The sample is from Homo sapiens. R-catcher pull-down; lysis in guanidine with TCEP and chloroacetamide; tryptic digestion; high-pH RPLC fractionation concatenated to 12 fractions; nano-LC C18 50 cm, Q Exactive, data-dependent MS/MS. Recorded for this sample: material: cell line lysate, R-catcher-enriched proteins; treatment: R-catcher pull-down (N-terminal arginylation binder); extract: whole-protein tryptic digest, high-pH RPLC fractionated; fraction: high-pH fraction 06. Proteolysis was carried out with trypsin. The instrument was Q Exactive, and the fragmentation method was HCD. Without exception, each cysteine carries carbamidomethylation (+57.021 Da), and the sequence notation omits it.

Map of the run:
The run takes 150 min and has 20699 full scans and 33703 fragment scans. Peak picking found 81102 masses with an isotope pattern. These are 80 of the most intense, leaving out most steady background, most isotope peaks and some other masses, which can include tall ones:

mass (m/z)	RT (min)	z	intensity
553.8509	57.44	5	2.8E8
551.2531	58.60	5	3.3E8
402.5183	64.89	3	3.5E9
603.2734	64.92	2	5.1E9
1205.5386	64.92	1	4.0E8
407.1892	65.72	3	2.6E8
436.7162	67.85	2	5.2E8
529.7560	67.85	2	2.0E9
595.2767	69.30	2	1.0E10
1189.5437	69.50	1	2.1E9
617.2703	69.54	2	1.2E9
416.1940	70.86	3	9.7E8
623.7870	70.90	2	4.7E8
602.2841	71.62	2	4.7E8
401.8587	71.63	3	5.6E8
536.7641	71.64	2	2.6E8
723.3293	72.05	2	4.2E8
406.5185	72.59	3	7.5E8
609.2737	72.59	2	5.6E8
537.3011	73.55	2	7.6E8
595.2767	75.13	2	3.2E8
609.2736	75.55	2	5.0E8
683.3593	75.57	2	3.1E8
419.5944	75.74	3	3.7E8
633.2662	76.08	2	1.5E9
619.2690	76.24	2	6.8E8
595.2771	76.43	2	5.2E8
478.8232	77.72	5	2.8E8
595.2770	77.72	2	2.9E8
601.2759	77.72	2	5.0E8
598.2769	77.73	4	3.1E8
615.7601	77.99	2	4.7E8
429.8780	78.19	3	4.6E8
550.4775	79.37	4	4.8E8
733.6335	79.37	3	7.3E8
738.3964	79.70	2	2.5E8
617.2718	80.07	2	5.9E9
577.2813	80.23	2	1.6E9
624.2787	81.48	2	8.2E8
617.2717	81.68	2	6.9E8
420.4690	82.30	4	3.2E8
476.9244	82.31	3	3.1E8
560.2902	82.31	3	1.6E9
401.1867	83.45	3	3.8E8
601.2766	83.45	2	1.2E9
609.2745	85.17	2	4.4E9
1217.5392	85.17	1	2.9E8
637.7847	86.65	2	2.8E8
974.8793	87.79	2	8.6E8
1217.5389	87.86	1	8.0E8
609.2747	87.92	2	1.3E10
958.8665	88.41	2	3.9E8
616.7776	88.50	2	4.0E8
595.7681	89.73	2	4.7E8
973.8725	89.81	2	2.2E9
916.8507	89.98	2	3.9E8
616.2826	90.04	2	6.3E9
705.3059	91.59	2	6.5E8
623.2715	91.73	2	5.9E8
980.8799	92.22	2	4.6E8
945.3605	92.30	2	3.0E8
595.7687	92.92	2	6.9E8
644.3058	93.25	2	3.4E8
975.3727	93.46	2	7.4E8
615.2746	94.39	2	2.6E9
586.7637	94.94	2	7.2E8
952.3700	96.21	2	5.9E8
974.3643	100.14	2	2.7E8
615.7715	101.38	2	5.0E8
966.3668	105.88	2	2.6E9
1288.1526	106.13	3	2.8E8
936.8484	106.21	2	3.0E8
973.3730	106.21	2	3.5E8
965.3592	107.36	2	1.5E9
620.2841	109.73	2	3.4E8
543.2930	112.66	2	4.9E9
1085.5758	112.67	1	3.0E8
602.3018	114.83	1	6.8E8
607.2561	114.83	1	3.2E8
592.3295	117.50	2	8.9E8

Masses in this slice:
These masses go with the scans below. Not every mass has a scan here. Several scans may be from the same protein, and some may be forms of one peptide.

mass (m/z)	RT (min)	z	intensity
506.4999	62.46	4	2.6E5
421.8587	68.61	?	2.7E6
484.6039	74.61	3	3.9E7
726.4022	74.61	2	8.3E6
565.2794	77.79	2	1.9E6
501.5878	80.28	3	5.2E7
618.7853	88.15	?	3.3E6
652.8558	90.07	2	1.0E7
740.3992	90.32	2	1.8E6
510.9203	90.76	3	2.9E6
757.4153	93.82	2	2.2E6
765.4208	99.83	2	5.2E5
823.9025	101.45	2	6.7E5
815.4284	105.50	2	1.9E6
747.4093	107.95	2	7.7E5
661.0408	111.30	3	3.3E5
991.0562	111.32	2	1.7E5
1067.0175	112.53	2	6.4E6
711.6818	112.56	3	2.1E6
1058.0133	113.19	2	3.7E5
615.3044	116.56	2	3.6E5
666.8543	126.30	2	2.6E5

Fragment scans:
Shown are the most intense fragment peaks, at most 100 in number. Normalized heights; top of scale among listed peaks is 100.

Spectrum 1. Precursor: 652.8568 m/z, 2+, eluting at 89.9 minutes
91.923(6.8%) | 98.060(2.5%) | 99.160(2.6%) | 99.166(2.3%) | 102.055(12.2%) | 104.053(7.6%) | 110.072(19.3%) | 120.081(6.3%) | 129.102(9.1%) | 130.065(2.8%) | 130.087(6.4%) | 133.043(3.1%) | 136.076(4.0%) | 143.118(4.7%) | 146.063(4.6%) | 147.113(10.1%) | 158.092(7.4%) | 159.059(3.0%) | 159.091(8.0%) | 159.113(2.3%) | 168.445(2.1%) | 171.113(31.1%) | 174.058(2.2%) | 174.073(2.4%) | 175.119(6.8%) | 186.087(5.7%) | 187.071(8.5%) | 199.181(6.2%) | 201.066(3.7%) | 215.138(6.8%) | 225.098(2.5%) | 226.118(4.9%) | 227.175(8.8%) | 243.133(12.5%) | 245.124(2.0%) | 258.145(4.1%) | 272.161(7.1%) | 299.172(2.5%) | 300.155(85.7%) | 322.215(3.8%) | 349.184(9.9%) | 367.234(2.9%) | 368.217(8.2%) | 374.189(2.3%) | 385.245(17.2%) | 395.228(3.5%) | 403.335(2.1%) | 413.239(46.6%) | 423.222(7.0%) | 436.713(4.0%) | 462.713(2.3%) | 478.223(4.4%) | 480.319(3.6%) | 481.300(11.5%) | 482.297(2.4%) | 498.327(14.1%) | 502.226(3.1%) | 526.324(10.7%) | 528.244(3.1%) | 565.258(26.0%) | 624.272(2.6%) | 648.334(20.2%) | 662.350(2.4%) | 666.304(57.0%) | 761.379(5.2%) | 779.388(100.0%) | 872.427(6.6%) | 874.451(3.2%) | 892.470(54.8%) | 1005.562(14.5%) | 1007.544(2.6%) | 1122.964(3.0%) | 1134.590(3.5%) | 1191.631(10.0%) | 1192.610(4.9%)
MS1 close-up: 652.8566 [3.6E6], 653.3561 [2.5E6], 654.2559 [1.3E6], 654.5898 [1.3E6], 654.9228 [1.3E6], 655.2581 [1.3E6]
Candidate: LGELILTSESSR (almost certain, 99%)
Annotated peaks: 175.119 is y(1) | 349.184 is y(3) | 478.223 is y(4) | 565.258 is y(5) | 666.304 is y(6) | 779.388 is y(7) | 892.470 is y(8) | 1005.562 is y(9) | 1134.590 is y(10) | 1191.631 is y(11) | 171.113 is b(2) | 300.155 is b(3) | 413.239 is b(4) | 526.324 is b(5) | 158.092 is y(1)-NH3 | 245.124 is y(2)-NH3 | 761.379 is y(7)-H2O | 395.228 is b(4)-H2O | 143.118 is a(2) | 272.161 is a(3) | 385.245 is a(4) | 498.327 is a(5) | 187.071 is int(GE) | 199.181 is int(LI-CO) | 215.138 is int(LT) | 227.175 is int(LI) | 243.133 is int(EL) | 102.055 is E immonium

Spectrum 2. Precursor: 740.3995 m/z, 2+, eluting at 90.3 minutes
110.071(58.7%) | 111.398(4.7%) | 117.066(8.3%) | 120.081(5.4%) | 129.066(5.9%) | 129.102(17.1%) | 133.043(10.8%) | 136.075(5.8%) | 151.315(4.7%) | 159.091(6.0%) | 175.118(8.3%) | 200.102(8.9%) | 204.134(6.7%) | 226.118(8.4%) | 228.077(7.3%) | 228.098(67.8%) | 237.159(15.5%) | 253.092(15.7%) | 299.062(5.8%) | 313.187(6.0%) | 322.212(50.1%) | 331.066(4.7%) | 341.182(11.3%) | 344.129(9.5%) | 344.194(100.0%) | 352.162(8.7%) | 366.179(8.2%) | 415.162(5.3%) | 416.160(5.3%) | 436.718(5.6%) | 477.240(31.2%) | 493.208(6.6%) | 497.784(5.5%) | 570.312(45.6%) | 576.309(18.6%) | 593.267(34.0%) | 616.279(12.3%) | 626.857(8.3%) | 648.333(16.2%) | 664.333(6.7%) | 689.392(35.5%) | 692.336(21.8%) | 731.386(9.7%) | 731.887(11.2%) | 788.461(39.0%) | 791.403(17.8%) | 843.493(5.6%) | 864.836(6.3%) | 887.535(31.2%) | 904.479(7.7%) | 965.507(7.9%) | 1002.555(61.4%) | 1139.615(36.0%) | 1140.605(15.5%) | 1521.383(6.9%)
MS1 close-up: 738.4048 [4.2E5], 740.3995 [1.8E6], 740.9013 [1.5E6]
Candidate: (+27.99)-AQIHDVVLVGGSTR (more likely than not, 70%)
Annotated peaks: 175.118 is y(1) | 477.240 is y(5) | 576.309 is y(6) | 689.392 is y(7) | 788.461 is y(8) | 887.535 is y(9) | 1002.555 is y(10) | 1139.615 is y(11) | 570.312 is y(11)++ | 626.857 is y(12)++ | 228.098 is b(2) | 341.182 is b(3) | 593.267 is b(5) | 692.336 is b(6) | 791.403 is b(7) | 904.479 is b(8) | 200.102 is a(2) | 313.187 is a(3) | 731.386 is precursor-H2O++ | 731.887 is precursor-NH3++ | 253.092 is int(HD) | 352.162 is int(HDV) | 366.179 is int(IHD) | 110.071 is H immonium

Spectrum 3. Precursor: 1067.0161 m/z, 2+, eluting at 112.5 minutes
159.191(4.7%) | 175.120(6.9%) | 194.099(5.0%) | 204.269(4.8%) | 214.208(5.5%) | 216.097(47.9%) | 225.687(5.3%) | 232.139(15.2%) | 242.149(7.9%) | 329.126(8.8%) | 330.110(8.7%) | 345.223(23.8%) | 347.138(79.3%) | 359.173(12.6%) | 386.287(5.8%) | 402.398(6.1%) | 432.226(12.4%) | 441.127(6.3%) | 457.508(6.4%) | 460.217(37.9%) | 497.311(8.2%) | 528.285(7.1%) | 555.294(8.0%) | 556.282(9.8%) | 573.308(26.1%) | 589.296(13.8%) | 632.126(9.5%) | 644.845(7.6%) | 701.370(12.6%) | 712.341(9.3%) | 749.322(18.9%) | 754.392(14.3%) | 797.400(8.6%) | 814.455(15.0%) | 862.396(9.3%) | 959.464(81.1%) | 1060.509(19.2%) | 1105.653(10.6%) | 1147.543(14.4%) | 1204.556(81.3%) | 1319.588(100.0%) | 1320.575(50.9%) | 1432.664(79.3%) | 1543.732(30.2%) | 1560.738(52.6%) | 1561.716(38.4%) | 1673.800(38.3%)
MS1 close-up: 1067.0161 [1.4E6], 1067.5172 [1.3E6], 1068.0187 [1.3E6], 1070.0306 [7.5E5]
Candidate: TNMLLQLDGSTPICEDIGR (almost certain, 99%)
Annotated peaks: 175.120 is y(1) | 232.139 is y(2) | 345.223 is y(3) | 589.296 is y(5) | 749.322 is y(6) | 862.396 is y(7) | 959.464 is y(8) | 1060.509 is y(9) | 1147.543 is y(10) | 1204.556 is y(11) | 1319.588 is y(12) | 1432.664 is y(13) | 1560.738 is y(14) | 216.097 is b(2) | 347.138 is b(3) | 460.217 is b(4) | 573.308 is b(5) | 701.370 is b(6) | 814.455 is b(7) | 1673.800 is b(15) | 1543.732 is y(14)-NH3 | 329.126 is b(3)-H2O | 330.110 is b(3)-NH3 | 555.294 is b(5)-H2O | 556.282 is b(5)-NH3 | 432.226 is a(4) | 242.149 is int(LQ) | 359.173 is int(NML)

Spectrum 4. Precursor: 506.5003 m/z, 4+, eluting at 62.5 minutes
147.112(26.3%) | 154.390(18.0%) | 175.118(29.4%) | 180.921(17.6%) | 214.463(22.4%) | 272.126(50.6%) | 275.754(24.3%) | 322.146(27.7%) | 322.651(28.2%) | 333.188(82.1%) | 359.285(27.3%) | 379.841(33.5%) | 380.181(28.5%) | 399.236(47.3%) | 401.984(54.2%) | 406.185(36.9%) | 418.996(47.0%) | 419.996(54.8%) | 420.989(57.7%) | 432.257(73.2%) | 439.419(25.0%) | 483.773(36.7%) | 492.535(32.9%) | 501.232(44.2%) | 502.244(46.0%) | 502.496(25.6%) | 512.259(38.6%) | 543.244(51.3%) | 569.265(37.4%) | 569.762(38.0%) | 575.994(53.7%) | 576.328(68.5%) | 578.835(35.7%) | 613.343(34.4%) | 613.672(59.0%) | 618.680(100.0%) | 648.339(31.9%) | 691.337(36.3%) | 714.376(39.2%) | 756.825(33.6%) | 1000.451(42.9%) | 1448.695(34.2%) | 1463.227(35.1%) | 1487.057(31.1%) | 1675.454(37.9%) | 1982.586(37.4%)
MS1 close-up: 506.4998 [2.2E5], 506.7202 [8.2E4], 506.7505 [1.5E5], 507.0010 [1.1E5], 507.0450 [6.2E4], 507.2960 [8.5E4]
Candidate: RELLSDTAHLNETHCAR (almost certain, 99%)
Annotated peaks: 175.118 is y(1) | 406.185 is y(3) | 543.244 is y(4) | 272.126 is y(4)++ | 322.651 is y(5)++ | 1000.451 is y(8) | 569.265 is y(9)++ | 379.841 is y(9)+++ | 399.236 is b(3) | 714.376 is b(6) | 512.259 is b(9)++ | 502.244 is precursor-NH3++++ | 502.496 is precursor-NH3++++ M+1 | 569.762 is y(9)++ M+1

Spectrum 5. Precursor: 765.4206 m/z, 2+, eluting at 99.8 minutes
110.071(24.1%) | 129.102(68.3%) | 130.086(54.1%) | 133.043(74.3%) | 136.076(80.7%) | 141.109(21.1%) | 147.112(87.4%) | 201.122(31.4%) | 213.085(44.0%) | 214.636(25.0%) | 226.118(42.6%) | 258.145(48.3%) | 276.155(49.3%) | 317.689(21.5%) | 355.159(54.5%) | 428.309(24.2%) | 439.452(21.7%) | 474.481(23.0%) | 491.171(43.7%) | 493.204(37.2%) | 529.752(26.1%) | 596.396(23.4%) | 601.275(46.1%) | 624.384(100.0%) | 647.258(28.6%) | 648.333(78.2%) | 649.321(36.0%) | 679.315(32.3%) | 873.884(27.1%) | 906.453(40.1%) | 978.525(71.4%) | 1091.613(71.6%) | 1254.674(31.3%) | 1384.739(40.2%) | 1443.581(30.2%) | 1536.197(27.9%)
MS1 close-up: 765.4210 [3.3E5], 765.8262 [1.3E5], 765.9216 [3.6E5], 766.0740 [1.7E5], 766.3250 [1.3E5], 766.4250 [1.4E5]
Candidate: (+27.99)-RILNVPQELYEK (less likely, 30%)
Annotated peaks: 147.112 is y(1) | 276.155 is y(2) | 906.453 is y(7) | 624.384 is b(5) | 978.525 is b(8) | 1091.613 is b(9) | 1254.674 is b(10) | 129.102 is y(1)-H2O | 130.086 is y(1)-NH3 | 258.145 is y(2)-H2O | 355.159 is int(PQE) | 136.076 is Y immonium

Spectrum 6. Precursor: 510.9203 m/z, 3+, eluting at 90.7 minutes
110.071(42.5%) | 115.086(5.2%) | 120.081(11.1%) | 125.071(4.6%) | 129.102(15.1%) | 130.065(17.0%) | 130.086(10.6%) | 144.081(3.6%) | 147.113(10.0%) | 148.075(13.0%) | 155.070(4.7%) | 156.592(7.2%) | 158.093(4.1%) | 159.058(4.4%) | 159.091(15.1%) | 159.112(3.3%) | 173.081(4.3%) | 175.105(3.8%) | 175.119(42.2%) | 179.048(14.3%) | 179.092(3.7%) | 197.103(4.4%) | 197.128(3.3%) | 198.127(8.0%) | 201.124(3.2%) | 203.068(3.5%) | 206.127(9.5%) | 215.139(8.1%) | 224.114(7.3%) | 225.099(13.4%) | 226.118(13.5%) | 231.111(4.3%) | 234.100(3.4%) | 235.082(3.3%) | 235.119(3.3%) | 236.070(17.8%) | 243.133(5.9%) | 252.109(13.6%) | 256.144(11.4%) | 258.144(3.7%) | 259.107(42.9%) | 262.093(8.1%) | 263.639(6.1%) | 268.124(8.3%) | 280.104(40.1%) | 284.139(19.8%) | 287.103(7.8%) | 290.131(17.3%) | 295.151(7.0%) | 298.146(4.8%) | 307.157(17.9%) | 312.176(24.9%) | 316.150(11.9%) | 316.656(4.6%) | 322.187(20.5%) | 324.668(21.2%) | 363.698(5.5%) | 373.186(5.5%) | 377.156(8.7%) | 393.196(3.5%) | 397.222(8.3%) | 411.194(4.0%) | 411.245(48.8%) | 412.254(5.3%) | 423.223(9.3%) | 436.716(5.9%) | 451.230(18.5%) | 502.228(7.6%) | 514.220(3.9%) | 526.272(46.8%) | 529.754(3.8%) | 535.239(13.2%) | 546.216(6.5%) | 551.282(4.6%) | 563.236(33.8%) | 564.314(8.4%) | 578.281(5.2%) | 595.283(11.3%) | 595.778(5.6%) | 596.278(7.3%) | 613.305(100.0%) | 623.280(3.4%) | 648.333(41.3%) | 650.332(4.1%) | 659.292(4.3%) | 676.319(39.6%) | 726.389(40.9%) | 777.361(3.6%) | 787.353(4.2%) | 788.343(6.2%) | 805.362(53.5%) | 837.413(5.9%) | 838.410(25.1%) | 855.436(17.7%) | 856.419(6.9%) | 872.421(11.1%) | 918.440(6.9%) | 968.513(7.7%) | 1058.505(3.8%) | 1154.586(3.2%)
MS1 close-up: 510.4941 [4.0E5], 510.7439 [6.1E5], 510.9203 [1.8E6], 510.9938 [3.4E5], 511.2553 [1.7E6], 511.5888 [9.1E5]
Candidate: (+27.99)-NHPWLELSDVHR (more likely than not, 80%)
Annotated peaks: 175.119 is y(1) | 312.176 is y(2) | 156.592 is y(2)++ | 411.245 is y(3) | 206.127 is y(3)++ | 526.272 is y(4) | 263.639 is y(4)++ | 613.305 is y(5) | 307.157 is y(5)++ | 726.389 is y(6) | 363.698 is y(6)++ | 855.436 is y(7) | 968.513 is y(8) | 1154.586 is y(9) | 280.104 is b(2) | 377.156 is b(3) | 563.236 is b(4) | 676.319 is b(5) | 805.362 is b(6) | 918.440 is b(7) | 158.093 is y(1)-NH3 | 295.151 is y(2)-NH3 | 596.278 is y(5)-NH3 | 837.413 is y(7)-H2O | 838.410 is y(7)-NH3 | 262.093 is b(2)-H2O | 659.292 is b(5)-NH3 | 787.353 is b(6)-H2O | 252.109 is a(2) | 535.239 is a(4) | 201.124 is int(LS) | 203.068 is int(SD) | 215.139 is int(LE-CO) | 235.119 is int(HP) | 243.133 is int(LE) | 256.144 is int(PW-CO) | 284.139 is int(PW) | 316.150 is int(LSD) | 397.222 is int(PWL) | 110.071 is H immonium | 159.091 is W immonium

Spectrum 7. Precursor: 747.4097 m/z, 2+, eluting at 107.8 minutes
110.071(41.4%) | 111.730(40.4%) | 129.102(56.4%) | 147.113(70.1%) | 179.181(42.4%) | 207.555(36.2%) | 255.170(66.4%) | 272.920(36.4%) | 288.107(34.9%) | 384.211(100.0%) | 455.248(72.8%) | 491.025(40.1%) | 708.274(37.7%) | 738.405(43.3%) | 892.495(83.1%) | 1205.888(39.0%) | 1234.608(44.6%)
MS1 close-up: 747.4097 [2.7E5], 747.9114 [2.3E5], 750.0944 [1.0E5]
Candidate: (+27.99)-LLEAFHNQGPVIK (highly likely, 85%)
Annotated peaks: 147.113 is y(1) | 892.495 is y(8) | 255.170 is b(2) | 384.211 is b(3) | 455.248 is b(4) | 1234.608 is b(11) | 129.102 is y(1)-H2O | 738.405 is precursor-H2O++ | 110.071 is H immonium

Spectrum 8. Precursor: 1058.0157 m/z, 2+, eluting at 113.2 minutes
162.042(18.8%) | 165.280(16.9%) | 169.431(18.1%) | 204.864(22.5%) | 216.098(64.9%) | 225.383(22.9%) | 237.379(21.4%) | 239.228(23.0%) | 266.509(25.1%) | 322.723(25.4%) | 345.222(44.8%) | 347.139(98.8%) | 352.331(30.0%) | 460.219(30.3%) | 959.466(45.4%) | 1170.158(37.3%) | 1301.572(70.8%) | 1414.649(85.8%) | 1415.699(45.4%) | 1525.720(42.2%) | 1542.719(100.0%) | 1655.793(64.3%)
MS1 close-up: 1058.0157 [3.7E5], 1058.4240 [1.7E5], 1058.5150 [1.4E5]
Relative to scan 3, this peptide measures about 18.00 Da lighter. Shared peaks include that scan's b(2), b(3), b(4), y(3) and y(8). Shifted by that mass: that scan's b(15) to 1655.793, y(12) to 1301.572, y(13) to 1414.649, y(14) to 1542.719.
Candidate: TNMLLQLD(-18.01)GSTPICEDIGR (about even, 60%); alternatively TNMLLQLDGST(-18.01)PICEDIGR (less likely, 15%); alternatively TNMLLQLDGS(-18.01)TPICEDIGR (less likely, 15%)
The fragments leave the site open.
Annotated peaks for the leading candidate: 345.222 is y(3) | 959.466 is y(8) | 1301.572 is y(12) | 1414.649 is y(13) | 1542.719 is y(14) | 216.098 is b(2) | 347.139 is b(3) | 460.219 is b(4) | 1655.793 is b(15) | 1525.720 is y(14)-NH3

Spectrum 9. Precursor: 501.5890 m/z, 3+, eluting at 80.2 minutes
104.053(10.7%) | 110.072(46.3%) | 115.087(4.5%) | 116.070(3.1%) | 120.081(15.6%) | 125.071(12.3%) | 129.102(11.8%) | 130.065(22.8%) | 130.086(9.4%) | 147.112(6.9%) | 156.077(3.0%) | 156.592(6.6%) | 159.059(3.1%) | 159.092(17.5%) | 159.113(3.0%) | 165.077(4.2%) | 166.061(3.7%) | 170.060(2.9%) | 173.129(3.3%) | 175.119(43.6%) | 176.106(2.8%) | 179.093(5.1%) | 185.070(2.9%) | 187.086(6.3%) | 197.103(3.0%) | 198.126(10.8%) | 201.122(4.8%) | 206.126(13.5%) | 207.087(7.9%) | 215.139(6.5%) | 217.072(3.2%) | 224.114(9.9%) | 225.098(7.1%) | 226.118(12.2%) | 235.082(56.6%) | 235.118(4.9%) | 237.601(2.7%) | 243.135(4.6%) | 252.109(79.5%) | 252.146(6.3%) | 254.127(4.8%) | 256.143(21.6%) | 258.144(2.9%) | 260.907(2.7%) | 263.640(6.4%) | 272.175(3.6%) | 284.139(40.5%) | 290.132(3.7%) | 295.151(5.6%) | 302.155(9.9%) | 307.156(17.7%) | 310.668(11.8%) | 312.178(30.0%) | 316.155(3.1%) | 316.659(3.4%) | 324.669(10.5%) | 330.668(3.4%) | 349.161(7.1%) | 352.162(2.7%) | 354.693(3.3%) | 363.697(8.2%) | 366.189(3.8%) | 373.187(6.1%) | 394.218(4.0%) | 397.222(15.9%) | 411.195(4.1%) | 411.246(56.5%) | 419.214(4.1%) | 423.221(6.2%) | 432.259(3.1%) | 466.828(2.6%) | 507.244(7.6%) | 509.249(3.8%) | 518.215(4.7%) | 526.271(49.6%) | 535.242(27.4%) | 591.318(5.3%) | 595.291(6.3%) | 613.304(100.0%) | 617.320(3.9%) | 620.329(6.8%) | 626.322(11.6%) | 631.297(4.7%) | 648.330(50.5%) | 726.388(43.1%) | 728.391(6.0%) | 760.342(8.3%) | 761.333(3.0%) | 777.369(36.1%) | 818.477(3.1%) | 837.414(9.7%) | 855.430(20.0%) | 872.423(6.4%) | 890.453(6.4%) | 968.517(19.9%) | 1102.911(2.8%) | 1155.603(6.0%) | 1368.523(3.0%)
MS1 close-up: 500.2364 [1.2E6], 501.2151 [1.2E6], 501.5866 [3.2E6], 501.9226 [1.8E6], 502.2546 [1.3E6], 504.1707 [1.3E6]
Candidate: NHPWLELSDVHR (almost certain, 99%)
Annotated peaks: 175.119 is y(1) | 312.178 is y(2) | 156.592 is y(2)++ | 411.246 is y(3) | 206.126 is y(3)++ | 526.271 is y(4) | 263.640 is y(4)++ | 613.304 is y(5) | 307.156 is y(5)++ | 726.388 is y(6) | 363.697 is y(6)++ | 855.430 is y(7) | 968.517 is y(8) | 626.322 is y(10)++ | 252.109 is b(2) | 349.161 is b(3) | 535.242 is b(4) | 648.330 is b(5) | 324.669 is b(5)++ | 777.369 is b(6) | 890.453 is b(7) | 295.151 is y(2)-NH3 | 394.218 is y(3)-NH3 | 509.249 is y(4)-NH3 | 595.291 is y(5)-H2O | 354.693 is y(6)-H2O++ | 837.414 is y(7)-H2O | 419.214 is y(7)-H2O++ | 617.320 is y(10)-H2O++ | 235.082 is b(2)-NH3 | 518.215 is b(4)-NH3 | 631.297 is b(5)-NH3 | 316.155 is b(5)-NH3++ | 760.342 is b(6)-NH3 | 224.114 is a(2) | 507.244 is a(4) | 620.329 is a(5) | 173.129 is int(LS-CO) | 201.122 is int(LS) | 215.139 is int(LE-CO) | 235.118 is int(HP) | 243.135 is int(LE) | 256.143 is int(PW-CO) | 284.139 is int(PW) | 352.162 is int(DVH) | 397.222 is int(PWL) | 110.072 is H immonium | 159.092 is W immonium

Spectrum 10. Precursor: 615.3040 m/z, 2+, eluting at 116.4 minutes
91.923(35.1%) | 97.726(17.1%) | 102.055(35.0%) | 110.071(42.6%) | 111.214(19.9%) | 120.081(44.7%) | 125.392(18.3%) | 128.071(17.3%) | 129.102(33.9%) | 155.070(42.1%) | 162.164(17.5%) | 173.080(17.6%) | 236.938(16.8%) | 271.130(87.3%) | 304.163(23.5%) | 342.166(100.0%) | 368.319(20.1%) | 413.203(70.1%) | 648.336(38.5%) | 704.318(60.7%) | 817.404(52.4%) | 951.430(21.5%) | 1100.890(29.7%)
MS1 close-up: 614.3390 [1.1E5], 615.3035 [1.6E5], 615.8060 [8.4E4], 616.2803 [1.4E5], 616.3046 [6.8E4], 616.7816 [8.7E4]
Candidate: (+27.99)-LEAAIAEAEER (highly likely, 90%)
Annotated peaks: 304.163 is y(2) | 704.318 is y(6) | 817.404 is y(7) | 271.130 is b(2) | 342.166 is b(3) | 413.203 is b(4) | 102.055 is E immonium

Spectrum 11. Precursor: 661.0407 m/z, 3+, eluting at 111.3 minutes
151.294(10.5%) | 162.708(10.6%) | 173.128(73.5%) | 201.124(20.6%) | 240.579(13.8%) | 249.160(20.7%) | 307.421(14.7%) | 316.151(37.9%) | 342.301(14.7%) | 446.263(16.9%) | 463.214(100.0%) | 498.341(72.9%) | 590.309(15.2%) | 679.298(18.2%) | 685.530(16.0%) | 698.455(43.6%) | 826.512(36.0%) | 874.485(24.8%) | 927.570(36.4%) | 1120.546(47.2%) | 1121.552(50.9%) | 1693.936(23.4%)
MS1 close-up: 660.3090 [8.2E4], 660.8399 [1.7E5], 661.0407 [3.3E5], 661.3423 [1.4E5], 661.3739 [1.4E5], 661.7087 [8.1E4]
Candidate: LQDALASNAGLTQSIPILR (highly likely, 90%)
Annotated peaks: 498.341 is y(4) | 698.455 is y(6) | 826.512 is y(7) | 927.570 is y(8) | 1693.936 is b(17)

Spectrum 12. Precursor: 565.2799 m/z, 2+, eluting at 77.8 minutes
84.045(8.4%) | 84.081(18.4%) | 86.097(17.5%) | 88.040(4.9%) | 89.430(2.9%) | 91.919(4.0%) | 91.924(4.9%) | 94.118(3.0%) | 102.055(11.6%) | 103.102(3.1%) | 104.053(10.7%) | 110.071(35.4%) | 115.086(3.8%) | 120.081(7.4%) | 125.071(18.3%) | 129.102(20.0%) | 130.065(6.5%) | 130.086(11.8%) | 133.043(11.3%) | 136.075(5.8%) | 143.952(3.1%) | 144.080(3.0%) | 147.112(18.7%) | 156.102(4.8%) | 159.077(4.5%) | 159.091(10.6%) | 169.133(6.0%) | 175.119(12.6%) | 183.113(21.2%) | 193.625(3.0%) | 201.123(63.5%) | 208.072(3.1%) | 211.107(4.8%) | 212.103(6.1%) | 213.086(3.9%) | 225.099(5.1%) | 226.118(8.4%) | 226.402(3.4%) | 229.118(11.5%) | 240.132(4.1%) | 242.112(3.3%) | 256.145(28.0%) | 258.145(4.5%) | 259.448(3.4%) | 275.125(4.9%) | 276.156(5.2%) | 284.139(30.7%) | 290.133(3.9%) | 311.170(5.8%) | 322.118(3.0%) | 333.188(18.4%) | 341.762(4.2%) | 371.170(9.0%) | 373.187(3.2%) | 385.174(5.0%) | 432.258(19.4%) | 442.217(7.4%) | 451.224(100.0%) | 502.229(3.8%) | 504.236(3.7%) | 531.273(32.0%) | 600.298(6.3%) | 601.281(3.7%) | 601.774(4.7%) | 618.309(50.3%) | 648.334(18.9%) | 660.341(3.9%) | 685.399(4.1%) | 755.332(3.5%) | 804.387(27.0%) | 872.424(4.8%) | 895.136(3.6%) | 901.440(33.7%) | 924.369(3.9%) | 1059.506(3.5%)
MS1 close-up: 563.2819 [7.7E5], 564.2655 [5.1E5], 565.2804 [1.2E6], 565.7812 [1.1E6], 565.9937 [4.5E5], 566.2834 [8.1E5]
Candidate: EVPWSPSAEK (almost certain, 99%)
Annotated peaks: 147.112 is y(1) | 276.156 is y(2) | 531.273 is y(5) | 618.309 is y(6) | 804.387 is y(7) | 901.440 is y(8) | 451.224 is y(8)++ | 229.118 is b(2) | 129.102 is y(1)-H2O | 130.086 is y(1)-NH3 | 258.145 is y(2)-H2O | 600.298 is y(6)-H2O | 601.281 is y(6)-NH3 | 442.217 is y(8)-H2O++ | 211.107 is b(2)-H2O | 102.055 is a(1) | 201.123 is a(2) | 159.077 is int(SA) | 256.145 is int(PW-CO) | 284.139 is int(PW) | 371.170 is int(PWS) | 385.174 is int(PSAE) | 84.045 is E-H2O immonium | 84.081 is K-NH3 immonium | 159.091 is W immonium

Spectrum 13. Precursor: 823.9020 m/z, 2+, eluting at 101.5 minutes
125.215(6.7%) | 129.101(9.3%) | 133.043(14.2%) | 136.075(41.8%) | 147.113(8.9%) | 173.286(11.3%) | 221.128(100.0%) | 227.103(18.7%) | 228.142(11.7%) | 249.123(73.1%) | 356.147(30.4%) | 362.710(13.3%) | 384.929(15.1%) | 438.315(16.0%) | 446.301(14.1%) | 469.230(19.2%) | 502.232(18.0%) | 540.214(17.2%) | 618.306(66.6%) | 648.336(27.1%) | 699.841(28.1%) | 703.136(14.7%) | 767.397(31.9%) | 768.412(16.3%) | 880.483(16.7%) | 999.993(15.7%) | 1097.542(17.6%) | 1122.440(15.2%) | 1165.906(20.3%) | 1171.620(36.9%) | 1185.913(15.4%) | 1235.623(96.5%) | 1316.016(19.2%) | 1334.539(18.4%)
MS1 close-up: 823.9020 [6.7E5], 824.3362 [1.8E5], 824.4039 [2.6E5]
Candidate: TFYPEEISSM(+15.99)VLSK (highly likely, 90%)
Annotated peaks: 147.113 is y(1) | 446.301 is y(4) | 767.397 is y(7) | 880.483 is y(8) | 1235.623 is y(11) | 618.306 is y(11)++ | 699.841 is y(12)++ | 249.123 is b(2) | 129.101 is y(1)-H2O | 1171.620 is y(11)-CH4SO | 221.128 is a(2) | 227.103 is int(PE) | 356.147 is int(PEE) | 469.230 is int(PEEI) | 136.075 is Y immonium

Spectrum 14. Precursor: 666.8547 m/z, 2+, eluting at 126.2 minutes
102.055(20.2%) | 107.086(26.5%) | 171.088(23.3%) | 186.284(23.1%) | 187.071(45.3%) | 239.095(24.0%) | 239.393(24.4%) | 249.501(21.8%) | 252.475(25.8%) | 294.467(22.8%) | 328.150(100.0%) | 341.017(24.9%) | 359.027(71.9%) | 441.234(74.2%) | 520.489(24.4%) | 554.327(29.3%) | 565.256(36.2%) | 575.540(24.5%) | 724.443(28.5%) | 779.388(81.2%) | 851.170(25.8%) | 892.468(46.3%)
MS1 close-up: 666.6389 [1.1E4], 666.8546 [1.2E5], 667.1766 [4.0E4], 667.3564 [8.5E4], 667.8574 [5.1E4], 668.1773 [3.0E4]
Candidate: (+27.99)-LGELILTSESSR (about even, 40%)
Annotated peaks: 565.256 is y(5) | 779.388 is y(7) | 892.468 is y(8) | 328.150 is b(3) | 441.234 is b(4) | 187.071 is int(GE) | 102.055 is E immonium

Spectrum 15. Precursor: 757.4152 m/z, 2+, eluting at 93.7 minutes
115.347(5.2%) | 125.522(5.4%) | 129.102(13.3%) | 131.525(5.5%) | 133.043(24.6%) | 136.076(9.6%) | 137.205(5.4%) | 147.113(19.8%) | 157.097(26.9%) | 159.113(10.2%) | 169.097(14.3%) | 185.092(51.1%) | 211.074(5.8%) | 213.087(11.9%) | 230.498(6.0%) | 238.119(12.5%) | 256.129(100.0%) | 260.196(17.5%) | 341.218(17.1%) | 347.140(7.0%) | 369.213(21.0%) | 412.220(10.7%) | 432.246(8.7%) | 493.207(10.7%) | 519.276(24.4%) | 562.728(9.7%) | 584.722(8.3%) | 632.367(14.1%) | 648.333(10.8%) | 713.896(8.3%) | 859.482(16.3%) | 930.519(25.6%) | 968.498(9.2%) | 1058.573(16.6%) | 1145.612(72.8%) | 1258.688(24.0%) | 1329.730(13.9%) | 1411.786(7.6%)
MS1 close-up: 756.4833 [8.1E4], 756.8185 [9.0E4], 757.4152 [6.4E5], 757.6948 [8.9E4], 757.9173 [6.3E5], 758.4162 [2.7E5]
Candidate: PSALGSGSPDSVAKLK (highly likely, 90%)
Annotated peaks: 147.113 is y(1) | 260.196 is y(2) | 1145.612 is y(12) | 1258.688 is y(13) | 1329.730 is y(14) | 185.092 is b(2) | 256.129 is b(3) | 369.213 is b(4) | 129.102 is y(1)-H2O | 238.119 is b(3)-H2O | 157.097 is a(2) | 341.218 is a(4) | 213.087 is int(PD)

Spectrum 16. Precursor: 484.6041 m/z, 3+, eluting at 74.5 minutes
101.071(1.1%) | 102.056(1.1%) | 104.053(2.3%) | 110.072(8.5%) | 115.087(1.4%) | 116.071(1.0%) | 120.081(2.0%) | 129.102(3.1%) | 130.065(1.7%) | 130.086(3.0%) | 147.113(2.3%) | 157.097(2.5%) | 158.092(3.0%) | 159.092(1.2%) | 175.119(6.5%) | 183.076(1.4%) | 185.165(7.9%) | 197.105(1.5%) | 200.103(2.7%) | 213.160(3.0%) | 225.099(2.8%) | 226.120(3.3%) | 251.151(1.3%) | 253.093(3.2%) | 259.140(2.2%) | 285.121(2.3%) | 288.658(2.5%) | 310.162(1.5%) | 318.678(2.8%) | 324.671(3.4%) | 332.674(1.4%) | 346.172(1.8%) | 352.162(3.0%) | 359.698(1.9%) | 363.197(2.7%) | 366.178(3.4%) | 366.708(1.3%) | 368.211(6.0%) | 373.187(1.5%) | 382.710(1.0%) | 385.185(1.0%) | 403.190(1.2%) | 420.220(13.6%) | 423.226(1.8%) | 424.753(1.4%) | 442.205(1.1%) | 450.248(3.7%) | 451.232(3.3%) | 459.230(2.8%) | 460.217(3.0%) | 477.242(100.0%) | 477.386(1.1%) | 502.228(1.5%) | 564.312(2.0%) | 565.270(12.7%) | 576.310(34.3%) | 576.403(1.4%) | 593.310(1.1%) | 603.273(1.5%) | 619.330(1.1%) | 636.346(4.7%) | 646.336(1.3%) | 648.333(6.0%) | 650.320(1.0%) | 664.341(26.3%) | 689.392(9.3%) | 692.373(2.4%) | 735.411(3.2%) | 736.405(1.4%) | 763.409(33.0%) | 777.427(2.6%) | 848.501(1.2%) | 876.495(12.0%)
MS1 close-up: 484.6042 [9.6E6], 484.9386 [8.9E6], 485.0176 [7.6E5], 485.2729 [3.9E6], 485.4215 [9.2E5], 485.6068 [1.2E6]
Candidate: AQIHDVVLVGGSTR (almost certain, 99%)
Annotated peaks: 175.119 is y(1) | 363.197 is y(3) | 420.220 is y(4) | 477.242 is y(5) | 576.310 is y(6) | 288.658 is y(6)++ | 689.392 is y(7) | 200.103 is b(2) | 450.248 is b(4) | 565.270 is b(5) | 664.341 is b(6) | 332.674 is b(6)++ | 763.409 is b(7) | 876.495 is b(8) | 158.092 is y(1)-NH3 | 259.140 is y(2)-NH3 | 346.172 is y(3)-NH3 | 403.190 is y(4)-NH3 | 459.230 is y(5)-H2O | 460.217 is y(5)-NH3 | 183.076 is b(2)-NH3 | 646.336 is b(6)-H2O | 636.346 is a(6) | 735.411 is a(7) | 848.501 is a(8) | 129.102 is int(VG-CO) | 157.097 is int(VG) | 185.165 is int(VL-CO) | 213.160 is int(VL) | 225.099 is int(HD-CO) | 251.151 is int(IH) | 253.093 is int(HD) | 352.162 is int(HDV) | 366.178 is int(IHD) | 451.232 is int(HDVV) | 101.071 is Q immonium | 110.072 is H immonium

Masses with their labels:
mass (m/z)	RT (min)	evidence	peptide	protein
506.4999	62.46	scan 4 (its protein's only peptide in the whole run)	RELLSDTAHLNETHCAR	MLPH (rests on one peptide)
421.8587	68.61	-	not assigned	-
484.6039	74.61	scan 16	AQIHDVVLVGGSTR	HSPA6
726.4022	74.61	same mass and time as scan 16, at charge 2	AQIHDVVLVGGSTR	HSPA6
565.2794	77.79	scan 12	EVPWSPSAEK	PRRC2B
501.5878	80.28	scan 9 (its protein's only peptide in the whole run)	NHPWLELSDVHR	POLDIP2 (rests on one peptide)
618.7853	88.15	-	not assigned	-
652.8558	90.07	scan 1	LGELILTSESSR	MRPL58
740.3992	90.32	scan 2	(+27.99)-AQIHDVVLVGGSTR (uncertain)	HSPA6, if the peptide is right
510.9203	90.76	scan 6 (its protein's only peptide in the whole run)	(+27.99)-NHPWLELSDVHR (uncertain)	POLDIP2, if the peptide is right (rests on one peptide)
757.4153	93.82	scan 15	PSALGSGSPDSVAKLK	IGSF9
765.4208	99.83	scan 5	(+27.99)-RILNVPQELYEK (only a guess)	ACACA, if the peptide is right
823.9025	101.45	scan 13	TFYPEEISSM(+15.99)VLSK	HSPA6 (or a close relative)
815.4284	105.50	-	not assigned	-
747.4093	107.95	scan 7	(+27.99)-LLEAFHNQGPVIK	MRPS7
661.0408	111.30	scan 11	LQDALASNAGLTQSIPILR	PRRC2B
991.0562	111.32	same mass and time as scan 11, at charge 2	LQDALASNAGLTQSIPILR	PRRC2B
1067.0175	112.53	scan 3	TNMLLQLDGSTPICEDIGR	PMPCB
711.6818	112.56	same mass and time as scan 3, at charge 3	TNMLLQLDGSTPICEDIGR	PMPCB
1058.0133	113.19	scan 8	TNMLLQLD(-18.01)GSTPICEDIGR (site uncertain)	PMPCB
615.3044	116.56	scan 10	(+27.99)-LEAAIAEAEER	KRT7 (or a close relative)
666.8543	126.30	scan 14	(+27.99)-LGELILTSESSR (only a guess)	MRPL58, if the peptide is right

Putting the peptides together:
- Scans 11 and 12: 2 peptides of Protein PRRC2B (PRRC2B, Q5JSZ5). These scans cover residues 552-561 and 1813-1831 of its 2229 residues.
- Scans 13 and 16: 2 peptides of Heat shock 70 kDa protein 6 (HSPA6, P17066). These scans cover residues 115-128 and 331-344 of its 643 residues. 1 of the peptides could also come from a close relative. Scan 2 may belong here too.